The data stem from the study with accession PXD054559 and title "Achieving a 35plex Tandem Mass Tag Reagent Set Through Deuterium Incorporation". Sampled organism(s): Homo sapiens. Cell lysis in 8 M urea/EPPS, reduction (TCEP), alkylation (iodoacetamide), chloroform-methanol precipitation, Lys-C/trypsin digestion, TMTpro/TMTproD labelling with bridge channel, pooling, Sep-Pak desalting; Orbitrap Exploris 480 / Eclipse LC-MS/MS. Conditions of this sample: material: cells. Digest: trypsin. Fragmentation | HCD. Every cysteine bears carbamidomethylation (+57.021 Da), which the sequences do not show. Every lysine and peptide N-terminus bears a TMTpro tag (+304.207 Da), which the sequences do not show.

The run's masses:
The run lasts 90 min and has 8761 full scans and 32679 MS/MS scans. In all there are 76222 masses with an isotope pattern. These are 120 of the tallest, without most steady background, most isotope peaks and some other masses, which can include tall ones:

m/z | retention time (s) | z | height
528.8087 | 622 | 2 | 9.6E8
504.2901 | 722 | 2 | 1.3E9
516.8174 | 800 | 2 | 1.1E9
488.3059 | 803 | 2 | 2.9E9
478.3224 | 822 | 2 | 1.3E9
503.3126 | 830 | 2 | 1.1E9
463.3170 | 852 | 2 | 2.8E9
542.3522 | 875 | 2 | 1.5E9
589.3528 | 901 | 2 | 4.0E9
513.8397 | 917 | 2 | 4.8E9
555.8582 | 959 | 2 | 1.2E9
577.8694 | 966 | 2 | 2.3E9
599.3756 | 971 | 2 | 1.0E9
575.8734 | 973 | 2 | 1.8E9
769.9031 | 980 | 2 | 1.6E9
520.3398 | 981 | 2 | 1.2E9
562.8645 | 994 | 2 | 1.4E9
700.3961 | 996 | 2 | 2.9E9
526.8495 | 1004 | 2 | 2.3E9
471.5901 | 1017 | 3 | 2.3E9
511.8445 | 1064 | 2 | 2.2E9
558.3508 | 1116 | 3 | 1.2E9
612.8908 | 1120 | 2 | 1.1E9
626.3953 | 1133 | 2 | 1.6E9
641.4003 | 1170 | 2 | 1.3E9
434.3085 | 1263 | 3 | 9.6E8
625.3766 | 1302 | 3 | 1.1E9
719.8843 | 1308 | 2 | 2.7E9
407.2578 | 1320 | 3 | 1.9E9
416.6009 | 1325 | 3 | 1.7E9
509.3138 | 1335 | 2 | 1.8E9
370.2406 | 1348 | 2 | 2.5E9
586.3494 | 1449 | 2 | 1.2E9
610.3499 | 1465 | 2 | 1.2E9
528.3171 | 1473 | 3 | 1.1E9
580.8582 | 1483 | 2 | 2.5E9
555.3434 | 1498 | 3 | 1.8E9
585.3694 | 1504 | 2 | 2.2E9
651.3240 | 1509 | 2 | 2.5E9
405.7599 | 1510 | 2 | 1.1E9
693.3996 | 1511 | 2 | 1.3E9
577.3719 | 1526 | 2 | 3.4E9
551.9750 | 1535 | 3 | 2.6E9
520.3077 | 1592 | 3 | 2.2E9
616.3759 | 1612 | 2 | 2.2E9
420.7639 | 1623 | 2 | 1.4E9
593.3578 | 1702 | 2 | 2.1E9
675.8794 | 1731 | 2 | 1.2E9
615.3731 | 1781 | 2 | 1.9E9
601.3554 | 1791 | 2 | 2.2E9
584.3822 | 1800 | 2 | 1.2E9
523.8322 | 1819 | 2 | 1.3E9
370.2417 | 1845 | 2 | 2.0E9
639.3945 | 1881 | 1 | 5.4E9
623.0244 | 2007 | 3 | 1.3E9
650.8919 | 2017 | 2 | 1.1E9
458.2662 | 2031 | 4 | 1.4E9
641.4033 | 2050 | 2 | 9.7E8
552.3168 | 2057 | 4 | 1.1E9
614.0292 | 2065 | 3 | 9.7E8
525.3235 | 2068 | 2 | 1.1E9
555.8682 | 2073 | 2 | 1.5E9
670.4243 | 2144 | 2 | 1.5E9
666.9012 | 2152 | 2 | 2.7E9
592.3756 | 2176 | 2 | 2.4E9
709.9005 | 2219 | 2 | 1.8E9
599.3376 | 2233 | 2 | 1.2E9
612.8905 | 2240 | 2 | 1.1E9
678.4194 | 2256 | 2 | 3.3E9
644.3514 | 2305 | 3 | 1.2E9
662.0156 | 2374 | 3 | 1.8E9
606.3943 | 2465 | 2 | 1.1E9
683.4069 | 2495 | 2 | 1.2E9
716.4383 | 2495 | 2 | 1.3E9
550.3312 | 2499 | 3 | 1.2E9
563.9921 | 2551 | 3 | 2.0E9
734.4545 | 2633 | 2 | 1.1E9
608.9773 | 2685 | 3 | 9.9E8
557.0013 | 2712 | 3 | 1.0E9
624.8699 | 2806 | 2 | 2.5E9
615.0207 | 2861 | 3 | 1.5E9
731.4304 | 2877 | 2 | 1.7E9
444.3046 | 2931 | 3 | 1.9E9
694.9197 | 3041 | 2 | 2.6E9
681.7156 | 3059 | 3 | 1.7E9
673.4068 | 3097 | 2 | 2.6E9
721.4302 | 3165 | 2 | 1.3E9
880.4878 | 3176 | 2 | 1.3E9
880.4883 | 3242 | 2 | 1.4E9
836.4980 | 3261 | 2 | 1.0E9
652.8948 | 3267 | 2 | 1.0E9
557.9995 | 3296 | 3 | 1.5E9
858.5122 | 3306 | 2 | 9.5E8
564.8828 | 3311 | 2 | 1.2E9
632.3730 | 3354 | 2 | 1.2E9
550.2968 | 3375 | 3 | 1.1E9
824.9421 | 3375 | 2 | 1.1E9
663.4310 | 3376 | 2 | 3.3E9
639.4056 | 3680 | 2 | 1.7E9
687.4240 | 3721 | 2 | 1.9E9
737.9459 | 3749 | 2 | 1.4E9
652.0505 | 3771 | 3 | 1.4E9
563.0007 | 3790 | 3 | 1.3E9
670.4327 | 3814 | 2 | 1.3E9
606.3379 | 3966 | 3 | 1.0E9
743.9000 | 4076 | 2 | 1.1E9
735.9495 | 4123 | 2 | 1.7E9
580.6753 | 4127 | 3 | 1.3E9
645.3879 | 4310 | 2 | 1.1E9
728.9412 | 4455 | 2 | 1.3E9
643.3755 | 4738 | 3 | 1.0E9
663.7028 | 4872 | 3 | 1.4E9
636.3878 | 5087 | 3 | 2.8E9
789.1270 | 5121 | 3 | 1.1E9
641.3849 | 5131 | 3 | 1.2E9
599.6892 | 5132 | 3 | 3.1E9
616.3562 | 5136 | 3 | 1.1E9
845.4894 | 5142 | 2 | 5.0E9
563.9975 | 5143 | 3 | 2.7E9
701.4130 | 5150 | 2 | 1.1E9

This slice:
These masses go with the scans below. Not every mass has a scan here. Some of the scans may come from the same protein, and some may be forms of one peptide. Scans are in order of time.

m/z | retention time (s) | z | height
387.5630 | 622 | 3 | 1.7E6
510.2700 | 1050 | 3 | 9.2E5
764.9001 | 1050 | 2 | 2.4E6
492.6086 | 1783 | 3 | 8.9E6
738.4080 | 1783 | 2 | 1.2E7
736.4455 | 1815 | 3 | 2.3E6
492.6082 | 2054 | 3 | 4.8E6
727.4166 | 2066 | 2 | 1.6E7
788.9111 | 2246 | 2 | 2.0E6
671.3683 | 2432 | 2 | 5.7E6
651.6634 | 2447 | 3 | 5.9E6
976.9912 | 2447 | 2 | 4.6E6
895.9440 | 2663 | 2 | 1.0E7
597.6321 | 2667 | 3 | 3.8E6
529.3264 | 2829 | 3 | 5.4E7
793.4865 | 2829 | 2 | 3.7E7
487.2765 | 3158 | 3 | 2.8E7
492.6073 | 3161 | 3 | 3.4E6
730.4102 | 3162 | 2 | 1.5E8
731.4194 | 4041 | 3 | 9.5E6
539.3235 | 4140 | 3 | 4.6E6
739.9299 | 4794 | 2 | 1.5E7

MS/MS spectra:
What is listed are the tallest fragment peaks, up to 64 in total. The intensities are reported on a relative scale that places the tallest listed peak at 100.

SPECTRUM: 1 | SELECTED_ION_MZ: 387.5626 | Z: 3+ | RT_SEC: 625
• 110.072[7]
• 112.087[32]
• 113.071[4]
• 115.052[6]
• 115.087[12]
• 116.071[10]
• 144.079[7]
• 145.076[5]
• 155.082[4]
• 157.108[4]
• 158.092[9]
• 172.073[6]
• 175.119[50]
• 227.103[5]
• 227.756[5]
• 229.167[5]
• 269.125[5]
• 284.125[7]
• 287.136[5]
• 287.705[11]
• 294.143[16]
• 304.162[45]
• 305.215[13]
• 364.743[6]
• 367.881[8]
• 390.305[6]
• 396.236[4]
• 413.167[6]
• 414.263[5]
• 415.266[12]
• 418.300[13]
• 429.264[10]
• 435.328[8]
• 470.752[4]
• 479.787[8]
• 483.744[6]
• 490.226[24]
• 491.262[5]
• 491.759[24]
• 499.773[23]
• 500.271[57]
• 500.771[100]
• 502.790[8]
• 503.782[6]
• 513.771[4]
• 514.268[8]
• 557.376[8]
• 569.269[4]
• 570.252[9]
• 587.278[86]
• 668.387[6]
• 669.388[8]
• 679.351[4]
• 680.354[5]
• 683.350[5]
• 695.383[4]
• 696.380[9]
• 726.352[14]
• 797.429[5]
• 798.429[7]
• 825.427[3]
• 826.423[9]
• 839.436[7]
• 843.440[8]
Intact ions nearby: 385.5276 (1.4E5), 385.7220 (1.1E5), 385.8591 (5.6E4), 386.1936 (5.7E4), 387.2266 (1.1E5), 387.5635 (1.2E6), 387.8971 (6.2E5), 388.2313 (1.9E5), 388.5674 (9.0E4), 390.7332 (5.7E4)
Best match: LRPGEER
Confidence: 99%
Identified fragments:
mz,ion
112.087,imm R-NH3
157.108,y_1-H2O
158.092,y_1-NH3
175.119,y_1
284.125,PGE internal
287.136,y_2-NH3
287.705,b_2++
294.143,y_5++
304.162,y_2
305.215,cleaved tag
364.743,b_4++
390.305,a_1
413.167,PGEE internal
418.300,b_1
429.264,b_5++
490.226,y_4
557.376,b_2-NH3
569.269,y_5-H2O
570.252,y_5-NH3
587.278,y_5
726.352,y_6-NH3

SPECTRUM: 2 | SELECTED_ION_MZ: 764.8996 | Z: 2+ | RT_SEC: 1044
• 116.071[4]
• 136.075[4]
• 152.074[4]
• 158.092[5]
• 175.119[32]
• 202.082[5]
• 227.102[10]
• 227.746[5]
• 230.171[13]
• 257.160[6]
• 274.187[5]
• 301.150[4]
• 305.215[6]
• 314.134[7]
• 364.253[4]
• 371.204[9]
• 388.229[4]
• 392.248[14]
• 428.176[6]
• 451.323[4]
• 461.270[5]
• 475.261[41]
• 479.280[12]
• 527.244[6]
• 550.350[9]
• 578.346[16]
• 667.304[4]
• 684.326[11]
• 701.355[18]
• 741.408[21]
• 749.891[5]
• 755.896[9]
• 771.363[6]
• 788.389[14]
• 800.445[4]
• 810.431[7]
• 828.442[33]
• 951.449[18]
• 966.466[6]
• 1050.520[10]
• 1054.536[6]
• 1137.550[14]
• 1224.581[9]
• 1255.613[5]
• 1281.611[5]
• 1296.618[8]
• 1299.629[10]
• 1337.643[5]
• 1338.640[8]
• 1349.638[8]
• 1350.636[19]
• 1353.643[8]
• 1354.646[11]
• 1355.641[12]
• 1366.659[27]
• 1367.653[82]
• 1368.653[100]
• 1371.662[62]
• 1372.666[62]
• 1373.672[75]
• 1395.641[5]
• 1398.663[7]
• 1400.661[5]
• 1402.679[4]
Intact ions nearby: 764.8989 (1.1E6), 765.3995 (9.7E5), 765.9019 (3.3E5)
Best match: SSVYSPESNVR
Confidence: 99%
Identified fragments:
mz,ion
136.075,imm Y
158.092,y_1-NH3
175.119,y_1
257.160,y_2-NH3
274.187,y_2
301.150,SNV internal
305.215,cleaved tag
314.134,SPE internal
364.253,a_1
371.204,y_3-NH3
388.229,y_3
392.248,b_1
428.176,PESN internal
461.270,b_2-H2O
475.261,y_4
479.280,b_2
527.244,PESNV internal
550.350,a_3
578.346,b_3
684.326,y_6-NH3
701.355,y_6
741.408,b_4
755.896,p-H2O++
771.363,y_7-NH3
788.389,y_7
800.445,a_5
810.431,b_5-H2O
828.442,b_5
951.449,y_8
1050.520,y_9
1054.536,b_7
1137.550,y_10
1255.613,b_9
1337.643,b_10-NH3
1338.640,b_10-NH3 13C

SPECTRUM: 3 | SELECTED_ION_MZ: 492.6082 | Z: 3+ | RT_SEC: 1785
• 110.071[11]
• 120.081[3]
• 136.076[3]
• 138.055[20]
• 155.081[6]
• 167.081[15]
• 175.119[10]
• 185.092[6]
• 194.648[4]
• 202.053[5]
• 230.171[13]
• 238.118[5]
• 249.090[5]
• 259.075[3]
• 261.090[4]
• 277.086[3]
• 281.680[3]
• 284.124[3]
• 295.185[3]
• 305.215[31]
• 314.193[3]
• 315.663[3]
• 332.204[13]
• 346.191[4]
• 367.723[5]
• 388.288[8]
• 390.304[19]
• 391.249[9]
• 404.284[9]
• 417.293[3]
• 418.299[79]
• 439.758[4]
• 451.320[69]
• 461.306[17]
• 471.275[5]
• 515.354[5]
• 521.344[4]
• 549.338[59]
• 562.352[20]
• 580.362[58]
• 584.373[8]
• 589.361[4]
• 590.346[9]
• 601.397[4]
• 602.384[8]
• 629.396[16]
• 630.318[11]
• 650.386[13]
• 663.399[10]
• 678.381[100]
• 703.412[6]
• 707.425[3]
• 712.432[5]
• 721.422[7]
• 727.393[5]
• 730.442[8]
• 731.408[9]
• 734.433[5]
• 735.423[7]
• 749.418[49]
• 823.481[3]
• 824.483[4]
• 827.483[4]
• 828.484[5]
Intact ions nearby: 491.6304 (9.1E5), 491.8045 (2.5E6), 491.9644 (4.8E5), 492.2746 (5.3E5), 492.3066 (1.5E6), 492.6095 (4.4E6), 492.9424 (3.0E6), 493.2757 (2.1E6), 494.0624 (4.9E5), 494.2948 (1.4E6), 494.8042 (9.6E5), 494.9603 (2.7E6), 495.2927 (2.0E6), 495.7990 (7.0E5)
Best match: IMEAM[+15.9949]EK
Confidence: 99%
Identified fragments:
mz,ion
249.090,M[+15.9949]E-CO internal
259.075,M[+15.9949]E-H2O internal
261.090,ME internal
277.086,M[+15.9949]E internal
281.680,y_2-H2O++
305.215,cleaved tag
390.304,a_1
418.299,b_1
451.320,y_1
471.275,p-CH4SO+++
521.344,a_2
549.338,b_2
562.352,y_2-H2O
580.362,y_2
650.386,a_3
663.399,y_3-CH4SO
678.381,b_3
721.422,a_4
727.393,y_3
731.408,b_4-H2O
734.433,y_4-CH4SO
749.418,b_4

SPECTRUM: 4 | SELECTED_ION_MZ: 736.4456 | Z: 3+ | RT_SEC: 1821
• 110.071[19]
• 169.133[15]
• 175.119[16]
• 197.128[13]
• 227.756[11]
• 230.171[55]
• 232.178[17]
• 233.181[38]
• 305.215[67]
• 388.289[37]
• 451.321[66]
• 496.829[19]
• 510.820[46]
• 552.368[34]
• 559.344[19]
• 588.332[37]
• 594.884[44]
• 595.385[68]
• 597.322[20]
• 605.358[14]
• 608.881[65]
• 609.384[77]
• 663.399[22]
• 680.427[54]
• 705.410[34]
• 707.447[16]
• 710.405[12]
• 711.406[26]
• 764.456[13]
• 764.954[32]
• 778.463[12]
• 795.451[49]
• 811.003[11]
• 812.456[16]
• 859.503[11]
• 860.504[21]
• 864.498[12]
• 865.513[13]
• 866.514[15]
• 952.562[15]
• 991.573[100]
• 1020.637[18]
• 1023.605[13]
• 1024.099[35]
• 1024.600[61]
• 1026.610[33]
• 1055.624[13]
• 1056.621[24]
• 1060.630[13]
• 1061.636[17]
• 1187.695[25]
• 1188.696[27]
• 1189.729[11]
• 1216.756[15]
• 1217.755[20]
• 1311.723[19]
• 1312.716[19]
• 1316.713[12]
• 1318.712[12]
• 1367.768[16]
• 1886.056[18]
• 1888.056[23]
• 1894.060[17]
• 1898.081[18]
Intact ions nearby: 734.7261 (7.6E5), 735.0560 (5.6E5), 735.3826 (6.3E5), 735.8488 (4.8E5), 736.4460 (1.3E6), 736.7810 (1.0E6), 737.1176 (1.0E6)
Best match: PGEKPVPVDQTK
Confidence: 99%
Identified fragments:
mz,ion
305.215,cleaved tag
451.321,y_1
510.820,b_4++
552.368,y_2
559.344,b_5++
588.332,b_3
608.881,b_6++
609.384,b_6++ 13C
663.399,y_3-NH3
680.427,y_3
764.456,b_9++
795.451,y_4
866.514,y_10-NH3++
991.573,y_6
1020.637,b_4
1187.695,y_8
1188.696,y_8 13C
1216.756,b_6
1217.755,b_6 13C

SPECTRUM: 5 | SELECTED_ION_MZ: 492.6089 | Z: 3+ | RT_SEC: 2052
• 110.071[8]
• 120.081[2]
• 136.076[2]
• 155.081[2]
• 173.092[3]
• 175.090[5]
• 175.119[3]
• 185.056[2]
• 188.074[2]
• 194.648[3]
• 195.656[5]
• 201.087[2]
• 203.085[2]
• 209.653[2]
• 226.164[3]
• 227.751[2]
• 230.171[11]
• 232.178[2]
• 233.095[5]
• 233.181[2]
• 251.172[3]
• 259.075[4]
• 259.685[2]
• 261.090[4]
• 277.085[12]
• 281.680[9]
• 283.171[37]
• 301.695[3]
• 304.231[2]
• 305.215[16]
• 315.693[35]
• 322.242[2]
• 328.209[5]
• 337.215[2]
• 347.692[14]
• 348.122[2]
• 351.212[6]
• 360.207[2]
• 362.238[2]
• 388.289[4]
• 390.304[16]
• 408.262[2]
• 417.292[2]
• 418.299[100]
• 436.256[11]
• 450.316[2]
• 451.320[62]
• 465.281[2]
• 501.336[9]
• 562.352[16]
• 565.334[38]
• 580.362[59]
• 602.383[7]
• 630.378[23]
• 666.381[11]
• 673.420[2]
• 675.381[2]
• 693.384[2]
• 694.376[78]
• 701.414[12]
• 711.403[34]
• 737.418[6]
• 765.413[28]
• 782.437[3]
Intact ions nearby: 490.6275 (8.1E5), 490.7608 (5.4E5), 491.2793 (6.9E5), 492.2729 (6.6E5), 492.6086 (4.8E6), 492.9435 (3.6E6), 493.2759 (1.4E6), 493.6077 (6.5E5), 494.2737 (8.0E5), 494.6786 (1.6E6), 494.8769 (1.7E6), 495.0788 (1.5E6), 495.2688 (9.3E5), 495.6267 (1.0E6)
The same precursor as scan 3, but 4 min later. A modification may sit on another residue here, which would move the fragments between the two sites. Shared peaks include scan 3's b_1, y_1 and y_2.
Best match: IM[+15.9949]EAMEK
Confidence: 99%
Identified fragments:
mz,ion
173.092,EA-CO internal
175.090,AM-CO internal
201.087,EA internal
203.085,AM internal
226.164,y_1++
233.095,ME-CO internal
259.075,M[+15.9949]E-H2O internal
261.090,ME internal
277.085,M[+15.9949]E internal
281.680,y_2-H2O++
305.215,cleaved tag
347.692,y_3-NH3++
348.122,M[+15.9949]EA internal
390.304,a_1
418.299,b_1
451.320,y_1
501.336,b_2-CH4SO
562.352,y_2-H2O
565.334,b_2
580.362,y_2
630.378,b_3-CH4SO
666.381,a_3
694.376,b_3
701.414,b_4-CH4SO
711.403,y_3
737.418,a_4
765.413,b_4
782.437,y_4

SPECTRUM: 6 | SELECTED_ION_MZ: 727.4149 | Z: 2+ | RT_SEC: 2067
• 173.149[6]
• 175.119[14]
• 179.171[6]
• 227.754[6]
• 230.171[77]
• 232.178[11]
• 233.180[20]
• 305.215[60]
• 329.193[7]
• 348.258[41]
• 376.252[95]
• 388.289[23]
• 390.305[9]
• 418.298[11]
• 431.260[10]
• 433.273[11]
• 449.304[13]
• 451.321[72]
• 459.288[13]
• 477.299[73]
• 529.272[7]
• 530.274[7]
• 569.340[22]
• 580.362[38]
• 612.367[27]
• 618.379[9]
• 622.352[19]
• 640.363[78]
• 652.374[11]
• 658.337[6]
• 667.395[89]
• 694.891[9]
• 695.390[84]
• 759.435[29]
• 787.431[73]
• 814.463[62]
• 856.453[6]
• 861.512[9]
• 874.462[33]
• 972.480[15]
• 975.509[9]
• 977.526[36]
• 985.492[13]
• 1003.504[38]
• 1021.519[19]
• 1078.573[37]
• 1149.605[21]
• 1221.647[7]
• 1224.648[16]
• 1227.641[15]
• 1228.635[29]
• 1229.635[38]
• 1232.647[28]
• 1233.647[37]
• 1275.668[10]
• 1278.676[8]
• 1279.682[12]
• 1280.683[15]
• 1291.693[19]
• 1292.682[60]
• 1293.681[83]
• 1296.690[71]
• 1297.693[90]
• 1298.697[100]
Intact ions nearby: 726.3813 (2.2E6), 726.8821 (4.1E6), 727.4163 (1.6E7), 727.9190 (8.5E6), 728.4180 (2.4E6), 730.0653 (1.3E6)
Best match: ATYFSEK
Confidence: 99%
Identified fragments:
mz,ion
305.215,cleaved tag
348.258,a_1
376.252,b_1
449.304,a_2
451.321,y_1
459.288,b_2-H2O
477.299,b_2
580.362,y_2
612.367,a_3
622.352,b_3-H2O
640.363,b_3
667.395,y_3
759.435,a_4
787.431,b_4
814.463,y_4
856.453,b_5-H2O
874.462,b_5
975.509,a_6
977.526,y_5
985.492,b_6-H2O
1003.504,b_6
1078.573,y_6

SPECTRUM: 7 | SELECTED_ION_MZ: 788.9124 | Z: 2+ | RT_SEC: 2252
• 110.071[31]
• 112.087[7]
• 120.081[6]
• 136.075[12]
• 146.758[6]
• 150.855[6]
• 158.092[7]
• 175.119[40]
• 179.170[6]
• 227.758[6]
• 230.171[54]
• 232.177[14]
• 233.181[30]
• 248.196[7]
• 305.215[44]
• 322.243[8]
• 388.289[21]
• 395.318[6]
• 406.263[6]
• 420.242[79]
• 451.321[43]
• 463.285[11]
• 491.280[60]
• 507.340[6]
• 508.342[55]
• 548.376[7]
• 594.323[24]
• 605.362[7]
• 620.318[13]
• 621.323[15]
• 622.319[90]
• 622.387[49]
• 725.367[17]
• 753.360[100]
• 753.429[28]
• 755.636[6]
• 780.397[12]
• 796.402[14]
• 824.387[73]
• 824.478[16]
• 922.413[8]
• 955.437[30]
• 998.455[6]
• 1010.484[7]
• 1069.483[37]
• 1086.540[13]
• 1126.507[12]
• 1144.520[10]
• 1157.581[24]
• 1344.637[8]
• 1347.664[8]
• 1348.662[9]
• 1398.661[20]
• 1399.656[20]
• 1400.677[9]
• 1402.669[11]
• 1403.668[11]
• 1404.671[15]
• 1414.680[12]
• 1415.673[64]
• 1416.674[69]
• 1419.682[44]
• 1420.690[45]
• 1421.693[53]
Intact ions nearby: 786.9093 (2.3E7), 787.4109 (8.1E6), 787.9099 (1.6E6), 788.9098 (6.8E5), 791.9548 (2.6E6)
Best match: DAMMAMNGK
Confidence: 99%
Identified fragments:
mz,ion
305.215,cleaved tag
420.242,b_1
451.321,y_1
463.285,a_2
491.280,b_2
508.342,y_2
594.323,a_3
605.362,y_3-NH3
622.319,b_3
622.387,y_3
725.367,a_4
753.360,b_4
753.429,y_4
780.397,p-NH3++
955.437,b_6
1069.483,b_7
1086.540,y_7
1126.507,b_8
1157.581,y_8

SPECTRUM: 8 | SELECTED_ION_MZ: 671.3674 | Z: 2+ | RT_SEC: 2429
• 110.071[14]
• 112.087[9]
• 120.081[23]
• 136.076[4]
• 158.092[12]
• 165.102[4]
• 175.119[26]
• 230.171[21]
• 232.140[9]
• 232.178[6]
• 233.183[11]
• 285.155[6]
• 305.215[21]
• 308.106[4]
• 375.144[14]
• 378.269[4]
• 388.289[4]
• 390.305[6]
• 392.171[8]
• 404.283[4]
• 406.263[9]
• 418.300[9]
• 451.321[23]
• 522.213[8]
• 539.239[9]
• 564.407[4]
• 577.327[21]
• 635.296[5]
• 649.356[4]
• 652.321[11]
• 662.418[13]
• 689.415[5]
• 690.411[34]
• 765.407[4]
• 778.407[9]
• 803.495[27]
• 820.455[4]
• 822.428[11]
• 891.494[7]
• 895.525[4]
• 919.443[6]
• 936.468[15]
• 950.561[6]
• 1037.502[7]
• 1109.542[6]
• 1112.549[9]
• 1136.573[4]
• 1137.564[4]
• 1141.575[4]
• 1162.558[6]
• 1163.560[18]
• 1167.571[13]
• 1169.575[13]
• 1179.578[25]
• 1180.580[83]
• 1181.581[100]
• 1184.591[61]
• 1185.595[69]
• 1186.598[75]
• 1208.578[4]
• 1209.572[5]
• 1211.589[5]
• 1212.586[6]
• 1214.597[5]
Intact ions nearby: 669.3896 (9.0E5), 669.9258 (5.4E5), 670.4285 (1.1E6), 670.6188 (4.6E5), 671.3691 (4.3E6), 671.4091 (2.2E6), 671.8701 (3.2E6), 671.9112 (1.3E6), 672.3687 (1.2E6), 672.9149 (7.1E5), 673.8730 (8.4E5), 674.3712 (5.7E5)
Best match: TNGILFCGR
Confidence: 99%
Identified fragments:
mz,ion
112.087,imm R-NH3
120.081,imm F
158.092,y_1-NH3
175.119,y_1
232.140,y_2
285.155,NGI internal
305.215,cleaved tag
375.144,y_3-NH3
378.269,a_1
392.171,y_3
406.263,b_1
522.213,y_4-NH3
539.239,y_4
577.327,b_3
635.296,y_5-NH3
652.321,y_5
662.418,a_4
690.411,b_4
765.407,y_6
803.495,b_5
822.428,y_7
919.443,y_8-NH3
936.468,y_8
950.561,b_6

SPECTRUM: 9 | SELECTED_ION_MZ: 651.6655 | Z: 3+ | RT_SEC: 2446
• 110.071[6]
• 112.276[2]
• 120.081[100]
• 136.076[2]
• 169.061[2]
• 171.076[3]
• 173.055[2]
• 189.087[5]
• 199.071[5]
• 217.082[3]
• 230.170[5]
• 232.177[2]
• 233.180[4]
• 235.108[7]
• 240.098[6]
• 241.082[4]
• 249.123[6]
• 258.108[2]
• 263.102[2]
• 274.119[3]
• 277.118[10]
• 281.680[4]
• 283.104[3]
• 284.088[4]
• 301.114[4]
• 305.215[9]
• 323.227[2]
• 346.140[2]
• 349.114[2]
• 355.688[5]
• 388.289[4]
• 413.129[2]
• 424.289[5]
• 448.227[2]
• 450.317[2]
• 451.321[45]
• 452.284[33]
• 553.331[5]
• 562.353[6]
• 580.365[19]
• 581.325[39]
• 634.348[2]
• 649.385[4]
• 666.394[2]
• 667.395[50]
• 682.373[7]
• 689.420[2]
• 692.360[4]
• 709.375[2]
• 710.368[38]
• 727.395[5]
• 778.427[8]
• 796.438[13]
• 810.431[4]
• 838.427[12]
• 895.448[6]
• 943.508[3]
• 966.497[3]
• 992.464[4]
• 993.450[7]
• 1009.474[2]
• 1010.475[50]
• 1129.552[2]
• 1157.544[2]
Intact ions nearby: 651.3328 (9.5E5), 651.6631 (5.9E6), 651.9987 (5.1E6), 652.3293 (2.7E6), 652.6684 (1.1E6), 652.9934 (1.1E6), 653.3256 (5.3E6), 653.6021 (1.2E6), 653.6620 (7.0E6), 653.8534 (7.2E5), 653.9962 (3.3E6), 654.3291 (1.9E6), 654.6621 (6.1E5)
Best match: FEEQGDFESEK
Confidence: 99%
Identified fragments:
mz,ion
120.081,imm F
173.055,GD internal
189.087,ES-CO internal
199.071,ES-H2O internal
217.082,ES internal
235.108,DF-CO internal
240.098,EQ-H2O internal
249.123,FE-CO internal
258.108,EQ internal
263.102,DF internal
277.118,FE internal
281.680,y_2-H2O++
301.114,QGD internal
305.215,cleaved tag
424.289,a_1
451.321,y_1
452.284,b_1
553.331,a_2
562.353,y_2-H2O
580.365,y_2
581.325,b_2
649.385,y_3-H2O
667.395,y_3
682.373,a_3
692.360,b_3-H2O
710.368,b_3
778.427,y_4-H2O
796.438,y_4
810.431,a_4
838.427,b_4
895.448,b_5
943.508,y_5
992.464,b_6-H2O
993.450,b_6-NH3
1010.475,b_6
1129.552,a_7
1157.544,b_7

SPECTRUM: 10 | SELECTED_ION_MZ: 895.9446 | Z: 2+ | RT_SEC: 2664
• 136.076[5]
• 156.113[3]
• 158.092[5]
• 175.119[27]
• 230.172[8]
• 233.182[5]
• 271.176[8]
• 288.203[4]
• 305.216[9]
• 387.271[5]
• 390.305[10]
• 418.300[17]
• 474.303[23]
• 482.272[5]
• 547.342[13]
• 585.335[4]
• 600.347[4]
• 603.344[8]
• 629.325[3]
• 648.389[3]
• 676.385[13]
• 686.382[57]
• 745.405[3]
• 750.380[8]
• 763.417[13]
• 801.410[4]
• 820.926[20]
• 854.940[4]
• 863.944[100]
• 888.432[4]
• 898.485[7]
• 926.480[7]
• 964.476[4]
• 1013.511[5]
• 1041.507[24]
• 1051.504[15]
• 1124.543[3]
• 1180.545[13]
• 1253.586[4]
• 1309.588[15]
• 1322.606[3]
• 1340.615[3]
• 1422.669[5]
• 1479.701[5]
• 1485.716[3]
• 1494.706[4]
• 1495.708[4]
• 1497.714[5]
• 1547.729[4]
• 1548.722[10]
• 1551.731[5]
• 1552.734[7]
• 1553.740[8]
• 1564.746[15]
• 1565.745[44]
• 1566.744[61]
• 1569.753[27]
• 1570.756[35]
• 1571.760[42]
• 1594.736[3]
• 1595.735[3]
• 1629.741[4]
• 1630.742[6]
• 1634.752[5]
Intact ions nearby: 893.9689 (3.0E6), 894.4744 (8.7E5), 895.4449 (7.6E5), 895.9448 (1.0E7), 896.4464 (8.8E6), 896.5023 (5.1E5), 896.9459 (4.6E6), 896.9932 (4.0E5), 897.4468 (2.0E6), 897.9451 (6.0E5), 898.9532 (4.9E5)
Best match: LEESYDM[+15.9949]ESVLR
Confidence: 99%
Identified fragments:
mz,ion
136.076,imm Y
158.092,y_1-NH3
175.119,y_1
271.176,y_2-NH3
288.203,y_2
305.216,cleaved tag
387.271,y_3
390.305,a_1
418.300,b_1
474.303,y_4
547.342,b_2
585.335,y_5-H2O
603.344,y_5
648.389,a_3
676.385,b_3
686.382,y_6-CH4SO
745.405,b_4-H2O
750.380,y_6
763.417,b_4
801.410,y_7-CH4SO
863.944,p-CH4SO++
898.485,a_5
926.480,b_5
964.476,y_8-CH4SO
1013.511,a_6
1041.507,b_6
1051.504,y_9-CH4SO
1124.543,b_7-CH4SO
1180.545,y_10-CH4SO
1253.586,b_8-CH4SO
1309.588,y_11-CH4SO
1340.615,b_9-CH4SO

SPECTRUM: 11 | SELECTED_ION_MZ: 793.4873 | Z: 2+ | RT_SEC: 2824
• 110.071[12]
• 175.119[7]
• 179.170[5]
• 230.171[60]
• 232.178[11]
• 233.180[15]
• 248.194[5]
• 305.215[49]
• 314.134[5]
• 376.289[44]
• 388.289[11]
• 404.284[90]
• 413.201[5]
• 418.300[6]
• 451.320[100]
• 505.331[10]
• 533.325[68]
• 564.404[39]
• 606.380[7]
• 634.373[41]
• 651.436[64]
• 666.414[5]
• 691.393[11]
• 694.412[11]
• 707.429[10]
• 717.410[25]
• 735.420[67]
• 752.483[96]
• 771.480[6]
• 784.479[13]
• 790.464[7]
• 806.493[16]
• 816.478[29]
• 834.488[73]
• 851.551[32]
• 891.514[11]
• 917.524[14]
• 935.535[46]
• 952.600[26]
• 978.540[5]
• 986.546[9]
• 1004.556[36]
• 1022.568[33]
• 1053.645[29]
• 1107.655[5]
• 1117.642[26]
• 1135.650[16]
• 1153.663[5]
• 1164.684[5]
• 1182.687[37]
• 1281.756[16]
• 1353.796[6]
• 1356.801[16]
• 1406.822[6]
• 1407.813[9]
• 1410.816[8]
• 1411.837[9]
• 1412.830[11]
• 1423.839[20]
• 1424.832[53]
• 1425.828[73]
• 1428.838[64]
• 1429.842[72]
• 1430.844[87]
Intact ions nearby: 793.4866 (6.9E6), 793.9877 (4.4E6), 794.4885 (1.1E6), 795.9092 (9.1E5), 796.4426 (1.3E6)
Best match: VETTVTSLK
Confidence: 99%
Identified fragments:
mz,ion
305.215,cleaved tag
376.289,a_1
404.284,b_1
451.320,y_1
505.331,a_2
533.325,b_2
564.404,y_2
606.380,a_3
634.373,b_3
651.436,y_3
707.429,a_4
717.410,b_4-H2O
735.420,b_4
752.483,y_4
784.479,p-H2O++
806.493,a_5
816.478,b_5-H2O
834.488,b_5
851.551,y_5
917.524,b_6-H2O
935.535,b_6
952.600,y_6
1004.556,b_7-H2O
1022.568,b_7
1053.645,y_7
1107.655,a_8
1117.642,b_8-H2O
1135.650,b_8
1164.684,y_8-H2O
1182.687,y_8

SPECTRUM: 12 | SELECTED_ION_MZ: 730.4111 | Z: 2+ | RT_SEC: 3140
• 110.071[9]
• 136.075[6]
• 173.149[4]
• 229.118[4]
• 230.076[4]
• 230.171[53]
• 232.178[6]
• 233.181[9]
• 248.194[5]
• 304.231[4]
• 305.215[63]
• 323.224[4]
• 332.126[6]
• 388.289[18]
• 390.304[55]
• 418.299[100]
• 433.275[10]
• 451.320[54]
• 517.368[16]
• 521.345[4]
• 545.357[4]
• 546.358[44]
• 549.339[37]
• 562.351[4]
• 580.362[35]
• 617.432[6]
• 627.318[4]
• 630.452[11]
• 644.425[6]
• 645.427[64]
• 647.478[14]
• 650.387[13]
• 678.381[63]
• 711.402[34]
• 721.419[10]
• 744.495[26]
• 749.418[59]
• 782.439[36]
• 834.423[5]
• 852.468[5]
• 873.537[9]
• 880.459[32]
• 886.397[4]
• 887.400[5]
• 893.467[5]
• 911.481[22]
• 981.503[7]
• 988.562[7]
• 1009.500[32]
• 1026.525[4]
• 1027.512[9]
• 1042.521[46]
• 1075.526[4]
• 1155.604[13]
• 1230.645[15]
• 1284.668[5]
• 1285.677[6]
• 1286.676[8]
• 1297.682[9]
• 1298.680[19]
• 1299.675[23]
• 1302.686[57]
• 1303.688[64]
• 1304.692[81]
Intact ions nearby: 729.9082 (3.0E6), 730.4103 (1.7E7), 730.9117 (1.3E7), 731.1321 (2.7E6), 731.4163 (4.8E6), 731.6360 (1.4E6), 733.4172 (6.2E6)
Against scan 3, this peptide measures about 16.00 Da lighter. Shared peaks include that scan's b_1, b_2, b_3, b_4, y_1 and y_2. Moved by the same mass: that scan's y_3 to 711.402.
Best match: IMEAMEK
Confidence: 99%
Identified fragments:
mz,ion
305.215,cleaved tag
332.126,MEA internal
390.304,a_1
418.299,b_1
451.320,y_1
521.345,a_2
549.339,b_2
562.351,y_2-H2O
580.362,y_2
650.387,a_3
678.381,b_3
711.402,y_3
721.419,a_4
749.418,b_4
782.439,y_4
852.468,a_5
880.459,b_5
893.467,y_5-H2O
911.481,y_5
981.503,a_6
1009.500,b_6
1042.521,y_6

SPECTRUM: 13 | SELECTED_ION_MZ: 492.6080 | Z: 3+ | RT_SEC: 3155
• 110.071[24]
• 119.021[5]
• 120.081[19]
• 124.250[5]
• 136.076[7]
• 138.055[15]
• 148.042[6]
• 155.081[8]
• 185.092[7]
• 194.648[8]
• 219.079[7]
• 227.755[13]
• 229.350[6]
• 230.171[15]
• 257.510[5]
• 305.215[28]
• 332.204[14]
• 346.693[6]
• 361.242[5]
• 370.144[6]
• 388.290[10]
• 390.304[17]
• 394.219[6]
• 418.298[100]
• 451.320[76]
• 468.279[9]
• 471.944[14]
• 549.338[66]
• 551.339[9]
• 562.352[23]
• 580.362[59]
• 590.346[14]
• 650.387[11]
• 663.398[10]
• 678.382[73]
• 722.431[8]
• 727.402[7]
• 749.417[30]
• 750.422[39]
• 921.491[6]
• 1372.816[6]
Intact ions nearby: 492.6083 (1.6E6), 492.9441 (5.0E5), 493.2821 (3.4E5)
Same precursor as scan 3, but 23 min later. Recurring here: that scan's b_1, b_2, b_3, b_4, y_1, y_2 and y_3.
Best match: IMEAM[+15.9949]EK
Confidence: 99%
Identified fragments:
mz,ion
219.079,AM[+15.9949] internal
305.215,cleaved tag
390.304,a_1
418.298,b_1
451.320,y_1
549.338,b_2
562.352,y_2-H2O
580.362,y_2
650.387,a_3
663.398,y_3-CH4SO
678.382,b_3
727.402,y_3
749.417,b_4

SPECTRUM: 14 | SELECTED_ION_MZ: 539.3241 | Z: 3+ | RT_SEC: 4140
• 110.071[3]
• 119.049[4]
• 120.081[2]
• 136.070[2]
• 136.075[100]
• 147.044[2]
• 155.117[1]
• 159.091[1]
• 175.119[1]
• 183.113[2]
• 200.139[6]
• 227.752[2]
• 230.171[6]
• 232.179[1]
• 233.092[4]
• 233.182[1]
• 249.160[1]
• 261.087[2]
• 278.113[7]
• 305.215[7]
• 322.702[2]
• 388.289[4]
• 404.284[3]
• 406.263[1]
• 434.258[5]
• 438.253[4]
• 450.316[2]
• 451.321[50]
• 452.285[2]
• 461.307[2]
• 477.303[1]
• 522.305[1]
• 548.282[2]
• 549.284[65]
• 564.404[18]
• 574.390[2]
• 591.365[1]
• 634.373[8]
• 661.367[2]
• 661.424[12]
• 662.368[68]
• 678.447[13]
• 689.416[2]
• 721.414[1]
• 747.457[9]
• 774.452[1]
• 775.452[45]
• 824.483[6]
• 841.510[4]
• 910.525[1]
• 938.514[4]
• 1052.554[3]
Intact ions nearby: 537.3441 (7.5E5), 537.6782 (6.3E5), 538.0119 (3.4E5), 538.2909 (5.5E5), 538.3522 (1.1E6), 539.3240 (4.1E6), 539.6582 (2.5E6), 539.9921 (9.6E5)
Best match: EDLLYNLK
Confidence: 99%
Identified fragments:
mz,ion
136.075,imm Y
278.113,YN internal
305.215,cleaved tag
406.263,a_1
434.258,b_1
451.321,y_1
549.284,b_2
564.404,y_2
634.373,a_3
661.424,y_3-NH3
662.368,b_3
678.447,y_3
747.457,a_4
775.452,b_4
824.483,y_4-NH3
841.510,y_4
910.525,a_5
938.514,b_5
1052.554,b_6

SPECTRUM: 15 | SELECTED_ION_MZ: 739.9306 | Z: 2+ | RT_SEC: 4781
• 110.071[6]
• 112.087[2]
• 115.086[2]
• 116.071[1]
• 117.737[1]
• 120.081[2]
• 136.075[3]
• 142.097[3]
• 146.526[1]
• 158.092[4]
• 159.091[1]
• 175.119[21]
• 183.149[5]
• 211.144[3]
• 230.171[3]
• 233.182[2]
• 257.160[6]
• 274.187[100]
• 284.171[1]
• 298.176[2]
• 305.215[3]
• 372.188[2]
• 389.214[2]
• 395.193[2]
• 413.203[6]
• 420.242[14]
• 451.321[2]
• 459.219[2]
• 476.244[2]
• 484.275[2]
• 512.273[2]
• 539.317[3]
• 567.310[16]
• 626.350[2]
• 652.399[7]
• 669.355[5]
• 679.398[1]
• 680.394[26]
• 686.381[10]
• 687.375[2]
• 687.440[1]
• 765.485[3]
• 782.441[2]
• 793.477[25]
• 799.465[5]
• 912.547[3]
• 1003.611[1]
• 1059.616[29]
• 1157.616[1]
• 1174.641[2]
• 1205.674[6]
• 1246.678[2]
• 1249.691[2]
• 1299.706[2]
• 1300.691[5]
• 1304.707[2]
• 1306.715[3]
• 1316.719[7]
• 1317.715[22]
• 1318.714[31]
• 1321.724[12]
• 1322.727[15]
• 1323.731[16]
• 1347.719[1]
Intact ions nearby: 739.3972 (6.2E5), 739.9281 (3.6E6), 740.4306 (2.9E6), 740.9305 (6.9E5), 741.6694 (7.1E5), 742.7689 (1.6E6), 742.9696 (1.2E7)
Best match: DFILPISDVR
Confidence: 99%
Identified fragments:
mz,ion
112.087,imm R-NH3
120.081,imm F
158.092,y_1-NH3
175.119,y_1
183.149,LP-CO internal
211.144,LP internal
257.160,y_2-NH3
274.187,y_2
298.176,PIS internal
305.215,cleaved tag
372.188,y_3-NH3
389.214,y_3
413.203,PISD internal
420.242,b_1
459.219,y_4-NH3
476.244,y_4
512.273,PISDV internal
539.317,a_2
567.310,b_2
652.399,a_3
669.355,y_6-NH3
680.394,b_3
686.381,y_6
765.485,a_4
782.441,y_7-NH3
793.477,b_4
799.465,y_7
912.547,y_8
1003.611,b_6
1059.616,y_9
1205.674,b_8

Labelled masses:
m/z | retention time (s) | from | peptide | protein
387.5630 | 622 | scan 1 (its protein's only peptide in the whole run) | LRPGEER | ITGB4 (rests on one peptide)
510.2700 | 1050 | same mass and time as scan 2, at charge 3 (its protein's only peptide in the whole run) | SSVYSPESNVR | PPIP5K2 (rests on one peptide)
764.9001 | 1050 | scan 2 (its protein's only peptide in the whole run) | SSVYSPESNVR | PPIP5K2 (rests on one peptide)
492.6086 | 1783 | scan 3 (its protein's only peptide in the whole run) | IMEAM[+15.9949]EK | PIN4 (rests on one peptide)
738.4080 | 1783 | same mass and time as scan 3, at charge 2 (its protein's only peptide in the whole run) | IMEAM[+15.9949]EK | PIN4 (rests on one peptide)
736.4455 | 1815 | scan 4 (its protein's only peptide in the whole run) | PGEKPVPVDQTK | MED6 (rests on one peptide)
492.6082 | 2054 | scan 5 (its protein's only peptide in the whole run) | IM[+15.9949]EAMEK | PIN4 (rests on one peptide)
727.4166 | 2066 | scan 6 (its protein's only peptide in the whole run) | ATYFSEK | COMMD7 (rests on one peptide)
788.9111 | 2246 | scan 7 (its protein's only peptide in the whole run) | DAMMAMNGK | CIRBP (rests on one peptide)
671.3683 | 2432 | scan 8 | TNGILFCGR | SERPINB6
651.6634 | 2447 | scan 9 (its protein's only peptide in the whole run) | FEEQGDFESEK | OSBPL8 (rests on one peptide)
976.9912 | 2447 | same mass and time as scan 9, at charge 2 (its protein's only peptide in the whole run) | FEEQGDFESEK | OSBPL8 (rests on one peptide)
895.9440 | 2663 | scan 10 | LEESYDM[+15.9949]ESVLR | SERPINB6
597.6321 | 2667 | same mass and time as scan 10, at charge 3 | LEESYDM[+15.9949]ESVLR | SERPINB6
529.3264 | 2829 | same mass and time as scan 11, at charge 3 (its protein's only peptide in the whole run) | VETTVTSLK | TPD52L1 (rests on one peptide)
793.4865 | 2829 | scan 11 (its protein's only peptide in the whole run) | VETTVTSLK | TPD52L1 (rests on one peptide)
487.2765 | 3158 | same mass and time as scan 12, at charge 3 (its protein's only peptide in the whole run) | IMEAMEK | PIN4 (rests on one peptide)
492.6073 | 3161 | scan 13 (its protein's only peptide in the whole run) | IMEAM[+15.9949]EK | PIN4 (rests on one peptide)
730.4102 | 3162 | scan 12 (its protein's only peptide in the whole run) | IMEAMEK | PIN4 (rests on one peptide)
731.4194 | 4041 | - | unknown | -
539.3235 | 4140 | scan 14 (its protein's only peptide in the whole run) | EDLLYNLK | ASNSD1 (rests on one peptide)
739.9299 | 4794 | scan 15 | DFILPISDVR | MTHFD1L

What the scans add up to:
- Scans 8 and 10: 2 peptides of Serpin B6 (SERPINB6, P35237). These scans cover residues 276-287 and 364-372 of its 376 residues.